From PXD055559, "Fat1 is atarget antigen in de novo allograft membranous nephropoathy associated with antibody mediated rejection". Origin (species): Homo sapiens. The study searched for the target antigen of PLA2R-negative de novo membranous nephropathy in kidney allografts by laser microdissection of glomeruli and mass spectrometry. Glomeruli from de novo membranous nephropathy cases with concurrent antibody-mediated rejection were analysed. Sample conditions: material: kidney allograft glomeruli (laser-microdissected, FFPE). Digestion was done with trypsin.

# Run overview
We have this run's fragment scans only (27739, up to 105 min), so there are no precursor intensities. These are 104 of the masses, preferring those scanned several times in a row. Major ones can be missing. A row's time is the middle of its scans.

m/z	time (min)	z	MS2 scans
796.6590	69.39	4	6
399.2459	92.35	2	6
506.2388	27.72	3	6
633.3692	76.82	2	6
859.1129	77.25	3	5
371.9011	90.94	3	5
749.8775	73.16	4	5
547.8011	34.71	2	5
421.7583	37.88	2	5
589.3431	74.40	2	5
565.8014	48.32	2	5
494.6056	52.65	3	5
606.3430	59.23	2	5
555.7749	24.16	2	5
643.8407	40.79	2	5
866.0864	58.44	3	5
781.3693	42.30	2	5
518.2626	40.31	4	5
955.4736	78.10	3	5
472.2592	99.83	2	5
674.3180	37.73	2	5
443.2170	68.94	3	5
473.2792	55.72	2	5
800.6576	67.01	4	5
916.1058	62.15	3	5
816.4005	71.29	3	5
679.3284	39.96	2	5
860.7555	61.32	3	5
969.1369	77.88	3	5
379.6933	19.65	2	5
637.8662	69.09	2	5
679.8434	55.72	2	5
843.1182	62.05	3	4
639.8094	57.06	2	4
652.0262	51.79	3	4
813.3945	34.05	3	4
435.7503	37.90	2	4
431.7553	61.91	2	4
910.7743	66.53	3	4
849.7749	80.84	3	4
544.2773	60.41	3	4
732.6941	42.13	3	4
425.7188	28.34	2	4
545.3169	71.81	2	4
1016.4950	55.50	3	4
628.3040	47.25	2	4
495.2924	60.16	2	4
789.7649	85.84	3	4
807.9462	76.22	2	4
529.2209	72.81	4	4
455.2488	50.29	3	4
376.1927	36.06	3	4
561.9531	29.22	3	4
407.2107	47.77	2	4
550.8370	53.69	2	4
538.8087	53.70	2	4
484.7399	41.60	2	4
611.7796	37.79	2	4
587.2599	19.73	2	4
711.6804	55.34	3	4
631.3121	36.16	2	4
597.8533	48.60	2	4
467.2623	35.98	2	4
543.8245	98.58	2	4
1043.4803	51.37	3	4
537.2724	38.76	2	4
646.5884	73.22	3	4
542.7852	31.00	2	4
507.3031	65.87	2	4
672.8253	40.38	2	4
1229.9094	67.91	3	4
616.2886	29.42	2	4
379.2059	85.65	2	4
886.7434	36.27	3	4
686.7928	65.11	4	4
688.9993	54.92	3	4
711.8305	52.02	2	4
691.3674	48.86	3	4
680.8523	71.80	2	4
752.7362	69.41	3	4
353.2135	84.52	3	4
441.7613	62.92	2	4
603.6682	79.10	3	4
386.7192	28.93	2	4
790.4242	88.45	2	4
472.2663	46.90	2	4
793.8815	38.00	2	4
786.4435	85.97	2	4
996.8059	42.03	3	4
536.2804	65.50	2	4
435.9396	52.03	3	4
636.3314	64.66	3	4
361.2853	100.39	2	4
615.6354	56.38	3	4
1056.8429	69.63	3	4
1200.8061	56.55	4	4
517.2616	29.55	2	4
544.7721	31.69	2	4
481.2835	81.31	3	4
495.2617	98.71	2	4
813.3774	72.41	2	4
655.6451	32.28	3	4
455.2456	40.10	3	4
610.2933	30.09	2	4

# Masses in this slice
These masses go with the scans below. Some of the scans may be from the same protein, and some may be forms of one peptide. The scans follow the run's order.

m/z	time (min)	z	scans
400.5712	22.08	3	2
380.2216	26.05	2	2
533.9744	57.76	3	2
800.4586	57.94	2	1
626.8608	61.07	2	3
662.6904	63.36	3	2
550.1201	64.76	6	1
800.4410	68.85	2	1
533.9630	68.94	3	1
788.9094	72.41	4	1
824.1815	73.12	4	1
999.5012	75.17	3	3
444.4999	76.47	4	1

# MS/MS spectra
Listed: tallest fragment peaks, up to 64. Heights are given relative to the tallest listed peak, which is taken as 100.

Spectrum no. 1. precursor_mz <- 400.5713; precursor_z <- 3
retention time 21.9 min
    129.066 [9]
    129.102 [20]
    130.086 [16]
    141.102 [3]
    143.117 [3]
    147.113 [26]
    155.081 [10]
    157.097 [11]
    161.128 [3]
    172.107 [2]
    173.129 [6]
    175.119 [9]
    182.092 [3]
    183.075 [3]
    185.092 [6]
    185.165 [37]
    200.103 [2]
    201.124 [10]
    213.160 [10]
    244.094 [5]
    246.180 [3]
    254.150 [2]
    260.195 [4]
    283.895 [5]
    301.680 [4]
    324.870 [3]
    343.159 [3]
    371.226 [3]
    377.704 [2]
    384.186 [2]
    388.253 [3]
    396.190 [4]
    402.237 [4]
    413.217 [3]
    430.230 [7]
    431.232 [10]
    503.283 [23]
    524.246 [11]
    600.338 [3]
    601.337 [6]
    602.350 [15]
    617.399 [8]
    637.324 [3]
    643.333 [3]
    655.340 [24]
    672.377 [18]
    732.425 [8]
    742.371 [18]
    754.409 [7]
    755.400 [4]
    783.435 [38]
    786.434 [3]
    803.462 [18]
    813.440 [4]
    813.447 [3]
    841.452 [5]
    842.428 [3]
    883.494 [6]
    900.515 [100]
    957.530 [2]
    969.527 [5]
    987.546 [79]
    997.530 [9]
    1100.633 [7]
Ion assignments: {"y1-H2O": 129.102, "y1-NH3": 130.086, "y1": 147.113, "SP-CO internal": 157.097, "LS-CO internal": 173.129, "SP internal": 185.092, "a2": 185.165, "LS internal": 201.124, "b2": 213.160, "y2": 246.180, "y7(2+)": 402.237, "y5": 617.399, "PADK(me2)TN internal": 655.340, "y6": 732.425, "y7-NH3": 786.434, "y7": 803.462, "y8-NH3": 883.494, "y8": 900.515, "y9-H2O": 969.527, "y9": 987.546, "y10": 1100.633}
First choice: VLSPADK(me2)TNVK [50%]
Protein: Hemoglobin subunit alpha (HBA1, P69905) (or a close relative), if the peptide is right

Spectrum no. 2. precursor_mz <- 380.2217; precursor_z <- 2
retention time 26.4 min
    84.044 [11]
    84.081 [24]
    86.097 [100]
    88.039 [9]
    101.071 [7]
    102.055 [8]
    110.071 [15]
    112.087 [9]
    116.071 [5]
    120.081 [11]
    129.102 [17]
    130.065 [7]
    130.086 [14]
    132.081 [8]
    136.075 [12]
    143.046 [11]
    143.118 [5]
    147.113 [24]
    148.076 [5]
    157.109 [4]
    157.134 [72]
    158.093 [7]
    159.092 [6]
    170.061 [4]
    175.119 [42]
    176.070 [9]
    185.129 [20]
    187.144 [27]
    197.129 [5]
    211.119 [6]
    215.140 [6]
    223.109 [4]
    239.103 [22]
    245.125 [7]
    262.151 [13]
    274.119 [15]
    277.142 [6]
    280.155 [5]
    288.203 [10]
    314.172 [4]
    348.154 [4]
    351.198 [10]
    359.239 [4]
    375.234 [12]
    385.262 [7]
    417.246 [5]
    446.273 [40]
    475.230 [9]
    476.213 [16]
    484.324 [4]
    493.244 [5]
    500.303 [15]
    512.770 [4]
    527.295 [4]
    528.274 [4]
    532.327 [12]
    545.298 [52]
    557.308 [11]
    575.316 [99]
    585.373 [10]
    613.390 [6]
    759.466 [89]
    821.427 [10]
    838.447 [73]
Ion assignments: {"imm E-H2O": 84.044, "imm L/I": 86.097, "imm E": 102.055, "imm R-NH3": 112.087, "y1-H2O": 157.109, "a2": 157.134, "y1-NH3": 158.093, "y1": 175.119, "b2": 185.129, "y2-NH3": 245.125, "y2": 262.151, "b3": 314.172, "y3": 375.234, "y4": 446.273, "y5-H2O": 557.308, "y5": 575.316}
First choice: ALEAISR [99%]
Protein: Medium-chain acyl-CoA ligase ACSF2, mitochondrial (ACSF2, Q96CM8)

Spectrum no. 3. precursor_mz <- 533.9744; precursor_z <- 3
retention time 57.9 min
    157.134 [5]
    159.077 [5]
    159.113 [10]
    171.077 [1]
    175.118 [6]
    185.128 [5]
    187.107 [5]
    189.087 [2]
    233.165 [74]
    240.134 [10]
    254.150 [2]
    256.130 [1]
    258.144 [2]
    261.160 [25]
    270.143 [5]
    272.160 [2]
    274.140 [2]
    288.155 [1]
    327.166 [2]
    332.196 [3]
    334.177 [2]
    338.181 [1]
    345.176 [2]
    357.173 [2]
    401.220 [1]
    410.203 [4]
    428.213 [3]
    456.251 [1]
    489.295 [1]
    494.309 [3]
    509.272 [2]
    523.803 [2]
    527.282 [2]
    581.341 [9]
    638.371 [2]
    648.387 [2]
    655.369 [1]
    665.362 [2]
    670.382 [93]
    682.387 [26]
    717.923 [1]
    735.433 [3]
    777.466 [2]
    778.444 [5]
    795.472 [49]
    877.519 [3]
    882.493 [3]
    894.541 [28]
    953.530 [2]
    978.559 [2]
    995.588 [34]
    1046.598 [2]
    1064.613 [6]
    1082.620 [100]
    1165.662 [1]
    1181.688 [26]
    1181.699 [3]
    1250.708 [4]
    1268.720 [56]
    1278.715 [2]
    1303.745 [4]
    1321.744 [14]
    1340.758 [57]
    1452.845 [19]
Ion assignments: {"LA-CO internal": 157.134, "AS internal": 159.077, "SV-CO internal": 159.113, "ST-H2O internal": 171.077, "y1": 175.118, "LA internal": 185.128, "SV internal": 187.107, "ST internal": 189.087, "a2": 233.165, "ASV-H2O internal": 240.134, "LAS-H2O internal": 254.150, "SVS-H2O internal": 256.130, "ASV internal": 258.144, "b2": 261.160, "VST-H2O internal": 270.143, "LAS internal": 272.160, "SVS internal": 274.140, "VST internal": 288.155, "b3": 332.196, "y2": 338.181, "ASVS internal": 345.176, "b4-H2O": 401.220, "y8-H2O(2+)": 489.295, "y3": 494.309, "y4": 581.341, "y5-NH3": 665.362, "y12(2+)": 670.382, "y5": 682.387, "y13-H2O(2+)": 717.923, "y6-H2O": 777.466, "y6-NH3": 778.444, "y6": 795.472, "y7-NH3": 877.519, "y7": 894.541, "y8-NH3": 978.559, "y8": 995.588, "y9-H2O": 1064.613, "y9": 1082.620, "y10": 1181.688, "y11-H2O": 1250.708, "y11": 1268.720, "y12-H2O": 1321.744, "y13": 1452.845}
First choice: FLASVSTVLTSK(me2)YR [90%]
Protein: Hemoglobin subunit alpha (HBA1, P69905) (or a close relative)

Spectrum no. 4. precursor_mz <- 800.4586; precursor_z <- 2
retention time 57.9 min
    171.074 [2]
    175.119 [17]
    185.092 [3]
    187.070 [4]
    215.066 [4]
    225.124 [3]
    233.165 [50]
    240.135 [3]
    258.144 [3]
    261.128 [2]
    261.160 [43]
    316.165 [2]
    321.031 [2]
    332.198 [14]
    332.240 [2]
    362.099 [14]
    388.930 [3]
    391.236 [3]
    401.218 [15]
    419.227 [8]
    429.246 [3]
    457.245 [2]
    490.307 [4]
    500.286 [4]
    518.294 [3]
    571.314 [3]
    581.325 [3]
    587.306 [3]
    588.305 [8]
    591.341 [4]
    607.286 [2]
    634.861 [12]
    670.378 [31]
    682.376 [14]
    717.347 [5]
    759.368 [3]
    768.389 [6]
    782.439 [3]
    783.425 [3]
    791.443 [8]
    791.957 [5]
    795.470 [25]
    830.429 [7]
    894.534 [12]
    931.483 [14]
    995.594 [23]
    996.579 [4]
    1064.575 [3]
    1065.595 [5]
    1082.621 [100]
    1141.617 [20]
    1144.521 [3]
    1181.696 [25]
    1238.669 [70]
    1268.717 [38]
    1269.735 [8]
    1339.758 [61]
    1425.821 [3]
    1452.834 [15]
The same neutral mass as scan 3, in a different charge state and at about the same time. Recurring here: that scan's y6, y7, y8, y9, y10, y11, y12(2+) and y13.
Ion assignments: {"y1": 175.119, "a2": 233.165, "ASV-H2O internal": 240.135, "ASV internal": 258.144, "b2": 261.160, "b3": 332.198, "a4": 391.236, "b4-H2O": 401.218, "b4": 419.227, "b5-H2O": 500.286, "b5": 518.294, "y10(2+)": 591.341, "y11(2+)": 634.861, "y12(2+)": 670.378, "y5": 682.376, "parent-H2O(2+)": 791.443, "parent-NH3(2+)": 791.957, "y6": 795.470, "y7": 894.534, "y8": 995.594, "y9-NH3": 1065.595, "y9": 1082.621, "y10": 1181.696, "y11": 1268.717, "y12": 1339.758, "b13": 1425.821, "y13": 1452.834}
First choice: FLASVSTVLTSK(me2)YR [85%]
Protein: Hemoglobin subunit alpha (HBA1, P69905) (or a close relative)

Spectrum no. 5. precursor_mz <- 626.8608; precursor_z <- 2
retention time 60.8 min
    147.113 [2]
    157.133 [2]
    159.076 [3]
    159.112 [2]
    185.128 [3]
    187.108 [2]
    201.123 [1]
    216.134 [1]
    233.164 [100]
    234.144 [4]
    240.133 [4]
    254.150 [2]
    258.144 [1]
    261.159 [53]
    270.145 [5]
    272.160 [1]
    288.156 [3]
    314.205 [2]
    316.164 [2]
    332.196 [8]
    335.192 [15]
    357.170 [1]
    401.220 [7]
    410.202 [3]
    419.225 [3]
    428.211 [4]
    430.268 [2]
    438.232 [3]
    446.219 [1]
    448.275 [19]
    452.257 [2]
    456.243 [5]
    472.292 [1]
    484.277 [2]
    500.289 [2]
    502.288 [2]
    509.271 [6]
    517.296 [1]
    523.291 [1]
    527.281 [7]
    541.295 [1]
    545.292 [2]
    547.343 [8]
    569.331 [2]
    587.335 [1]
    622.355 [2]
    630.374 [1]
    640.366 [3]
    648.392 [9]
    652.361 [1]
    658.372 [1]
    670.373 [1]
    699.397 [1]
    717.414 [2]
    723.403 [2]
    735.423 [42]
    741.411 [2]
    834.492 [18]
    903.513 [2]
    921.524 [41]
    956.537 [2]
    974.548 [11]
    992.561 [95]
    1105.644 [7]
Relative to scan 3, the neutral mass is about 347.19 Da lighter. The peaks in common include that scan's b2 and b3. Moved by the same mass: scan 3's y3 to 147.113 (y1 here), y4 to 234.144 (y2 here), y5 to 335.192 (y3 here), y6 to 448.275 (y4 here), y7 to 547.343 (y5 here).
Ion assignments: {"y1": 147.113, "LA-CO internal": 157.133, "AS internal": 159.076, "SV-CO internal": 159.112, "LA internal": 185.128, "SV internal": 187.108, "TV internal": 201.123, "y2-H2O": 216.134, "a2": 233.164, "y2": 234.144, "ASV-H2O internal": 240.133, "LAS-H2O internal": 254.150, "ASV internal": 258.144, "b2": 261.159, "VST-H2O internal": 270.145, "LAS internal": 272.160, "VST internal": 288.156, "TVL internal": 314.205, "b3": 332.196, "y3": 335.192, "b4-H2O": 401.220, "b4": 419.225, "y4-H2O": 430.268, "y4": 448.275, "y9-H2O(2+)": 452.257, "b5-H2O": 500.289, "y5": 547.343, "y6": 648.392, "y7-H2O": 717.414, "y7": 735.423, "y8": 834.492, "y9-H2O": 903.513, "y9": 921.524, "y10-H2O": 974.548, "y10": 992.561, "y11": 1105.644}
First choice: FLASVSTVLTSK [99%]
Protein: Hemoglobin subunit alpha (HBA1, P69905) (or a close relative)

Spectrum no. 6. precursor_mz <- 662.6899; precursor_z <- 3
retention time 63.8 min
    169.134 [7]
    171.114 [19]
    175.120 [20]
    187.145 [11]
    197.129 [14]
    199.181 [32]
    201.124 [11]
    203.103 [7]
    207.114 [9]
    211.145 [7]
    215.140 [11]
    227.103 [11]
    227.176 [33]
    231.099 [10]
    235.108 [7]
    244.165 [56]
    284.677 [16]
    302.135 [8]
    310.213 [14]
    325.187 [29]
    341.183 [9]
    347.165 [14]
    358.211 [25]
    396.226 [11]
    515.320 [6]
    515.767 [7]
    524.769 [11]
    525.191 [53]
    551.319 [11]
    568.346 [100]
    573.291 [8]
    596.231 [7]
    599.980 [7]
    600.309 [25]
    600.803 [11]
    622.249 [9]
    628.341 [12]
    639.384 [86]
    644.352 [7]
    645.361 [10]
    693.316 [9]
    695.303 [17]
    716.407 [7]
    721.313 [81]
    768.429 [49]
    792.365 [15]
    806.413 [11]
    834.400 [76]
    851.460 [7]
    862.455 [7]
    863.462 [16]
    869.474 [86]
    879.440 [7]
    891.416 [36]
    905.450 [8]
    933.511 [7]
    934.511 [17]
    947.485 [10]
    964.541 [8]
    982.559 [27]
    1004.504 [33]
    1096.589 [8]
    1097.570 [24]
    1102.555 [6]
Ion assignments: none
First choice: unassigned

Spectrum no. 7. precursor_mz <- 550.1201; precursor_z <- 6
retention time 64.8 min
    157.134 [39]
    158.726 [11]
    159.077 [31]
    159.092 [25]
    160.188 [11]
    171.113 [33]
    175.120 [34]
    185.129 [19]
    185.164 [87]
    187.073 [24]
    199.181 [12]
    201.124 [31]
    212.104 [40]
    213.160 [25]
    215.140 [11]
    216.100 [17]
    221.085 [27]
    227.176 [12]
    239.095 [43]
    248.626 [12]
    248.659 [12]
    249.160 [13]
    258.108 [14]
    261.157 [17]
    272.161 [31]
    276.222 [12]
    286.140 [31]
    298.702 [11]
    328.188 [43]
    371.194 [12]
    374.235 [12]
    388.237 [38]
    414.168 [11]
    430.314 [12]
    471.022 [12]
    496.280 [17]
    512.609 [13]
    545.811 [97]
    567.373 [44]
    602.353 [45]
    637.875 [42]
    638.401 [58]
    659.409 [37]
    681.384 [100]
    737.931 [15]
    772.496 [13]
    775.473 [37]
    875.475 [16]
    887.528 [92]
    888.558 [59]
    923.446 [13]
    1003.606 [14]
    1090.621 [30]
Ion assignments: {"AL-CO internal": 157.134, "SA internal": 159.077, "b2": 171.113, "y1": 175.120, "AL internal": 185.129, "AD internal": 187.073, "LS internal": 201.124, "PN internal": 212.104, "LT internal": 215.140, "TN internal": 216.100, "ADA internal": 258.108, "ALS internal": 272.161, "b3": 286.140, "ADAL internal": 371.194, "y6(2+)": 388.237, "y3": 430.314, "y9(2+)": 545.811, "y4": 567.373, "y10(2+)": 602.353, "y11(2+)": 637.875, "y5": 638.401, "y12(2+)": 681.384, "y13(2+)": 737.931, "y6": 775.473, "y7": 888.558, "y9": 1090.621}
First choice: VADALTNAVAHVDDM(ox)PNALSALSDLHAHK(me)LR [25%] or VADALTNAVAHVDDMP(ox)NALSALSDLHAHK(me)LR [15%]
Protein: Hemoglobin subunit alpha (HBA1, P69905) (or a close relative), if the peptide is right

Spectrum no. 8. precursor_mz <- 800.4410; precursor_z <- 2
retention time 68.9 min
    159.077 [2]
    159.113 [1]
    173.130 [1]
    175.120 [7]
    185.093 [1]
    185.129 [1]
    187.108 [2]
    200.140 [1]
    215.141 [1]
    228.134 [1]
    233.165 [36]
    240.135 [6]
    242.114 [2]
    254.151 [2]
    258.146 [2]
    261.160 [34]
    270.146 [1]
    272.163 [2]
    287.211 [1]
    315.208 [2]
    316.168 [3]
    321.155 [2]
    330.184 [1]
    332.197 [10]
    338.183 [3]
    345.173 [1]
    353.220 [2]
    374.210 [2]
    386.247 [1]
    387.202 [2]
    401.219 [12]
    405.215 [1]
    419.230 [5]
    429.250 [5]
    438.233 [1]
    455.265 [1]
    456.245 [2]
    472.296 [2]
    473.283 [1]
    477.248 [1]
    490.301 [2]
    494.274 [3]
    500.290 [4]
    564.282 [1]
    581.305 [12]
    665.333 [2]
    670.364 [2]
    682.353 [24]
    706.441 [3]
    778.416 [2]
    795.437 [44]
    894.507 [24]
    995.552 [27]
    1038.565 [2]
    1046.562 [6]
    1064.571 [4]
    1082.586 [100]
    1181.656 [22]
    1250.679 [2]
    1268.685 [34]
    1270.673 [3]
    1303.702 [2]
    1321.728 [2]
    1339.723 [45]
Same neutral mass as scan 3, at another charge, but 11 min later. A modification may sit on another residue here, which would move the fragments between the two sites. The peaks in common include that scan's b2, b3, y1 and y2.
Ion assignments: {"AS internal": 159.077, "SV-CO internal": 159.113, "y1": 175.120, "LA internal": 185.129, "SV internal": 187.108, "LT internal": 215.141, "a2": 233.165, "ASV-H2O internal": 240.135, "LAS-H2O internal": 254.151, "ASV internal": 258.146, "b2": 261.160, "LAS internal": 272.163, "y2-NH3": 321.155, "b3": 332.197, "y2": 338.183, "b4-H2O": 401.219, "b4": 419.230, "y3-NH3": 477.248, "y3": 494.274, "b5-H2O": 500.290, "y4-NH3": 564.282, "y4": 581.305, "y5-NH3": 665.333, "y12(2+)": 670.364, "y5": 682.353, "y6-NH3": 778.416, "y6": 795.437, "y7": 894.507, "y8": 995.552, "y9-H2O": 1064.571, "y9": 1082.586, "y10": 1181.656, "y11-H2O": 1250.679, "y11": 1268.685, "y12": 1339.723}
First choice: FLASVSTVLTSK(fo)YR [90%]
Protein: Hemoglobin subunit alpha (HBA1, P69905) (or a close relative)

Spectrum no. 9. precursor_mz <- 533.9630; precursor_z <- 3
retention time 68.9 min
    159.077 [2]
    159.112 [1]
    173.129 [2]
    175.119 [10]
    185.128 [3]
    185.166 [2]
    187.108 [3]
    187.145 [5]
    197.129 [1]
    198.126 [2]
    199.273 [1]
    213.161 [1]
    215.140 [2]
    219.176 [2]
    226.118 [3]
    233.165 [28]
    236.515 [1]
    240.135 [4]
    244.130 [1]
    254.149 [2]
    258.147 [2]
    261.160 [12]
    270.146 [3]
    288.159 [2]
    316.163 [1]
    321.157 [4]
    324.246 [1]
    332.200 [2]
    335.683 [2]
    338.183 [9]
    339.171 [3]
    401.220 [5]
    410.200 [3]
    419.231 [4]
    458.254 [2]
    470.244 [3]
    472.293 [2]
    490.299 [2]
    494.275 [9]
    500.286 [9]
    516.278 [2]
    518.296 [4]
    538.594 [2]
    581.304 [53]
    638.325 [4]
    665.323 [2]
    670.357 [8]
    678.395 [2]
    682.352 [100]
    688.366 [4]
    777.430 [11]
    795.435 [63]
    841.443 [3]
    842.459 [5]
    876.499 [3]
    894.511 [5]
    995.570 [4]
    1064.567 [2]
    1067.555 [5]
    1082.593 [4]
Same neutral mass as scan 8, at another charge and at about the same time. The peaks in common include scan 8's y3, y4, y5, y6, y7, y8, y9 and y12(2+).
Ion assignments: {"AS internal": 159.077, "SV-CO internal": 159.112, "y1": 175.119, "LA internal": 185.128, "VL-CO internal": 185.166, "SV internal": 187.108, "LT-CO internal": 187.145, "LT-H2O internal": 197.129, "VL internal": 213.161, "LT internal": 215.140, "SK(fo)-H2O internal": 226.118, "a2": 233.165, "ASV-H2O internal": 240.135, "SK(fo) internal": 244.130, "ASV internal": 258.147, "b2": 261.160, "y2-NH3": 321.157, "b3": 332.200, "y2": 338.183, "b4-H2O": 401.220, "b4": 419.231, "a5": 490.299, "y3": 494.275, "b5-H2O": 500.286, "b5": 518.296, "y4": 581.304, "y5-NH3": 665.323, "y12(2+)": 670.357, "y5": 682.352, "b7-H2O": 688.366, "y6-H2O": 777.430, "y6": 795.435, "y7-H2O": 876.499, "y7": 894.511, "y8": 995.570, "y9-H2O": 1064.567, "y9": 1082.593}
First choice: FLASVSTVLTSK(fo)YR [90%]
Protein: Hemoglobin subunit alpha (HBA1, P69905) (or a close relative)

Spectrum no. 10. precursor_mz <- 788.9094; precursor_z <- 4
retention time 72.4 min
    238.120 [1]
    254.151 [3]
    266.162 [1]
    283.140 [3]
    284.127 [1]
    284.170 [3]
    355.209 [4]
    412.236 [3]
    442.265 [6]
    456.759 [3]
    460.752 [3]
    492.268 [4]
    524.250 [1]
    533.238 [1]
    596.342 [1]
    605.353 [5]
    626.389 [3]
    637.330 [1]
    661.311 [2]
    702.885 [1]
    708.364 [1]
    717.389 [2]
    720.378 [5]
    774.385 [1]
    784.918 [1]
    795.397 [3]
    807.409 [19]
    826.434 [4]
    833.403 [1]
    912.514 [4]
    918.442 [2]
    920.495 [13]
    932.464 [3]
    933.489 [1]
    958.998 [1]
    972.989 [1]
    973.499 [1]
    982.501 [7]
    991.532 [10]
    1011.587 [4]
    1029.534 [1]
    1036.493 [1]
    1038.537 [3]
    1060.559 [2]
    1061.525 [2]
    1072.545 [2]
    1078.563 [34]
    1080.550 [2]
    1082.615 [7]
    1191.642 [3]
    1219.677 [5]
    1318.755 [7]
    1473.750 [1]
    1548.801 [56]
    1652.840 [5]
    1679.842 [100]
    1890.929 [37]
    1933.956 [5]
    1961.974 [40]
Ion assignments: none
First choice: no confident match

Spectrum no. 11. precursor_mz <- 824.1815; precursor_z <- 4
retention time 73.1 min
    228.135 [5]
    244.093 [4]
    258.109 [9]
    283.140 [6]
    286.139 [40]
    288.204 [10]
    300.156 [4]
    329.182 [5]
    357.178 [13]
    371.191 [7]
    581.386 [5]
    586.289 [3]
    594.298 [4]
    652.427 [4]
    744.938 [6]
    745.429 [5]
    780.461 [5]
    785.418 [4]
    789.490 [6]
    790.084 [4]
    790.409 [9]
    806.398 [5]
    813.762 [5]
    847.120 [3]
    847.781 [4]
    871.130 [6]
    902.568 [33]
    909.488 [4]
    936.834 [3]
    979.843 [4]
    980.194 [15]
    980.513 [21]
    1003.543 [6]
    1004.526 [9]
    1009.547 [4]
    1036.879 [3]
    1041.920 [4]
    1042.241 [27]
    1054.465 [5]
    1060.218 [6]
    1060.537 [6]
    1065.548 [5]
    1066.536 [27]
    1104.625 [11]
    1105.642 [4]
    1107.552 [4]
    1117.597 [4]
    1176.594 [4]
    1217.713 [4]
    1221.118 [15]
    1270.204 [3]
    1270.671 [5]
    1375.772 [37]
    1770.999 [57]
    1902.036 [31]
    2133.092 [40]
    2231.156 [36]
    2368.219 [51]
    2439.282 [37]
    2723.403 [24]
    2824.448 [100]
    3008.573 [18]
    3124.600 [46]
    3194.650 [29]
Ion assignments: {"ADA internal": 258.109, "PNA internal": 283.140, "b3": 286.139, "y2": 288.204, "DAL internal": 300.156, "a4": 329.182, "b4": 357.178, "ADAL internal": 371.191, "y4": 581.386, "y5": 652.427, "y13(2+)": 744.938, "y14(2+)": 780.461, "y6": 789.490, "y21(3+)": 790.084, "y22(3+)": 813.762, "y7": 902.568, "y27(3+)": 979.843, "y28(3+)": 1003.543, "y30(3+)": 1065.548, "y19(2+)": 1066.536, "y9": 1104.625, "y20-NH3(2+)": 1107.552, "y10": 1217.713, "y12": 1375.772, "y16": 1770.999, "y17": 1902.036, "y20": 2231.156, "y21": 2368.219, "y22": 2439.282, "y25": 2723.403, "y26": 2824.448, "y28": 3008.573, "y30": 3194.650}
First choice: VADALTNAVAHVDDMPNALSALSDLHAHK(me2)LR [85%]
Protein: Hemoglobin subunit alpha (HBA1, P69905) (or a close relative)

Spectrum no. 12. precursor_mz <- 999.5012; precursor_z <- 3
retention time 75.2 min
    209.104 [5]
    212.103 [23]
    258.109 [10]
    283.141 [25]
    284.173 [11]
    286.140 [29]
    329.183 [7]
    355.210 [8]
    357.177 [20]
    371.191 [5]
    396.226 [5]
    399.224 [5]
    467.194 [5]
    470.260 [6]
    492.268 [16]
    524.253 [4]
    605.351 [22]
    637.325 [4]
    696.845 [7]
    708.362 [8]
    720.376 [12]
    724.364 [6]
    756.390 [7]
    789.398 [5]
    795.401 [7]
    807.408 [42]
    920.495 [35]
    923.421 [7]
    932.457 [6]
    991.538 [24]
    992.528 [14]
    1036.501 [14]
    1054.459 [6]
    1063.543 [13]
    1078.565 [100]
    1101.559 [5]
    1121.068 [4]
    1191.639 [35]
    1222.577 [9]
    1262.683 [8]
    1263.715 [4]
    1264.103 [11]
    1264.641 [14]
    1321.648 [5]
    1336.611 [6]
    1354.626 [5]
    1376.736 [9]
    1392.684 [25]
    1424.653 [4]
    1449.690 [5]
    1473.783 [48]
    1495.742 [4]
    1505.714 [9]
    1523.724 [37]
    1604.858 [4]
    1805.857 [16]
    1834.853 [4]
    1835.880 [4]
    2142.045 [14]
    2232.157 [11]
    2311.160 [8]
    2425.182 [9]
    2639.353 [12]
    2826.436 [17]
Relative to scan 11, the neutral mass is about 297.22 Da lighter. The peaks in common include that scan's b3 and b4. Shifted by that mass: scan 11's y4 to 284.173 (y2 here), y5 to 355.210 (y3 here), y6 to 492.268 (y4 here), y7 to 605.351 (y5 here), y9 to 807.408 (y7 here).
Ion assignments: {"AH internal": 209.104, "PN internal": 212.103, "ADA internal": 258.109, "PNA internal": 283.141, "y2": 284.173, "b3": 286.140, "a4": 329.183, "y3": 355.210, "b4": 357.177, "ADAL internal": 371.191, "PNAL internal": 396.226, "b5": 470.260, "y4": 492.268, "y5": 605.351, "b14(2+)": 696.845, "y6": 720.376, "b8": 756.390, "y7-H2O": 789.398, "y7": 807.408, "y8": 920.495, "y9": 991.538, "b11": 1063.543, "y10": 1078.565, "y21(2+)": 1121.068, "y11": 1191.639, "y12": 1262.683, "y24(2+)": 1264.103, "b26(2+)": 1321.648, "y13": 1376.736, "b14": 1392.684, "y14": 1473.783, "b15-H2O": 1505.714, "b15": 1523.724, "b18": 1805.857, "y17": 1834.853, "y20": 2142.045, "y27": 2826.436}
First choice: VADALTNAVAHVDDMPNALSALSDLHAHK [99%]
Protein: Hemoglobin subunit alpha (HBA1, P69905) (or a close relative)

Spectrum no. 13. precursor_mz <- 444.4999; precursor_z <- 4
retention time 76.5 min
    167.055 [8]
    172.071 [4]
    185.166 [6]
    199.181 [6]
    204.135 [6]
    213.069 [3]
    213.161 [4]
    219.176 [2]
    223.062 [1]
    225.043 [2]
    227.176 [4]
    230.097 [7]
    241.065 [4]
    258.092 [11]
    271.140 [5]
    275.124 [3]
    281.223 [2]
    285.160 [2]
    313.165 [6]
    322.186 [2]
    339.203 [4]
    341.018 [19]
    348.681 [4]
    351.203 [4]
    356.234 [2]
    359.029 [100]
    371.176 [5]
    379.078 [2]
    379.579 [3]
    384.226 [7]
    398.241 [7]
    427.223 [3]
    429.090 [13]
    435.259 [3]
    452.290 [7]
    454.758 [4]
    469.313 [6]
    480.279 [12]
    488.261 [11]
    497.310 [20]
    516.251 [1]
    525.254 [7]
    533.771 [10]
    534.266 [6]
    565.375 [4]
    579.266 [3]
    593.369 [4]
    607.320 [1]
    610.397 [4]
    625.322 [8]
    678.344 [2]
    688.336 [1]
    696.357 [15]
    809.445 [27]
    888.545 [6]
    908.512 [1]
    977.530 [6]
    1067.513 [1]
Ion assignments: none
First choice: no reliable match

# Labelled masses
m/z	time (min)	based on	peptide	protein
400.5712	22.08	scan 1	VLSPADK(me2)TNVK (only a guess)	HBA1 (or a close relative), if the peptide is right
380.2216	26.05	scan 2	ALEAISR	ACSF2
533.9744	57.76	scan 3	FLASVSTVLTSK(me2)YR	HBA1 (or a close relative)
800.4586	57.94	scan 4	FLASVSTVLTSK(me2)YR	HBA1 (or a close relative)
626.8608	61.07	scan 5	FLASVSTVLTSK	HBA1 (or a close relative)
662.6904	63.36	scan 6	unknown	-
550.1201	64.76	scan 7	VADALTNAVAHVDDM(ox)PNALSALSDLHAHK(me)LR (only a guess)	HBA1 (or a close relative), if the peptide is right
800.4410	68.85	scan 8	FLASVSTVLTSK(fo)YR	HBA1 (or a close relative)
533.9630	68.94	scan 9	FLASVSTVLTSK(fo)YR	HBA1 (or a close relative)
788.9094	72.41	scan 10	unknown	-
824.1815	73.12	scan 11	VADALTNAVAHVDDMPNALSALSDLHAHK(me2)LR	HBA1 (or a close relative)
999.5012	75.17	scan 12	VADALTNAVAHVDDMPNALSALSDLHAHK	HBA1 (or a close relative)
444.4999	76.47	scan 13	unknown	-

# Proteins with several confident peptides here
- Scans 3, 4, 5, 8, 9, 11 and 12: 4 peptides of Hemoglobin subunit alpha (HBA1, P69905). These scans cover residues 63-93 and 129-142 of its 142 residues. Scans 1 and 7 may belong here too.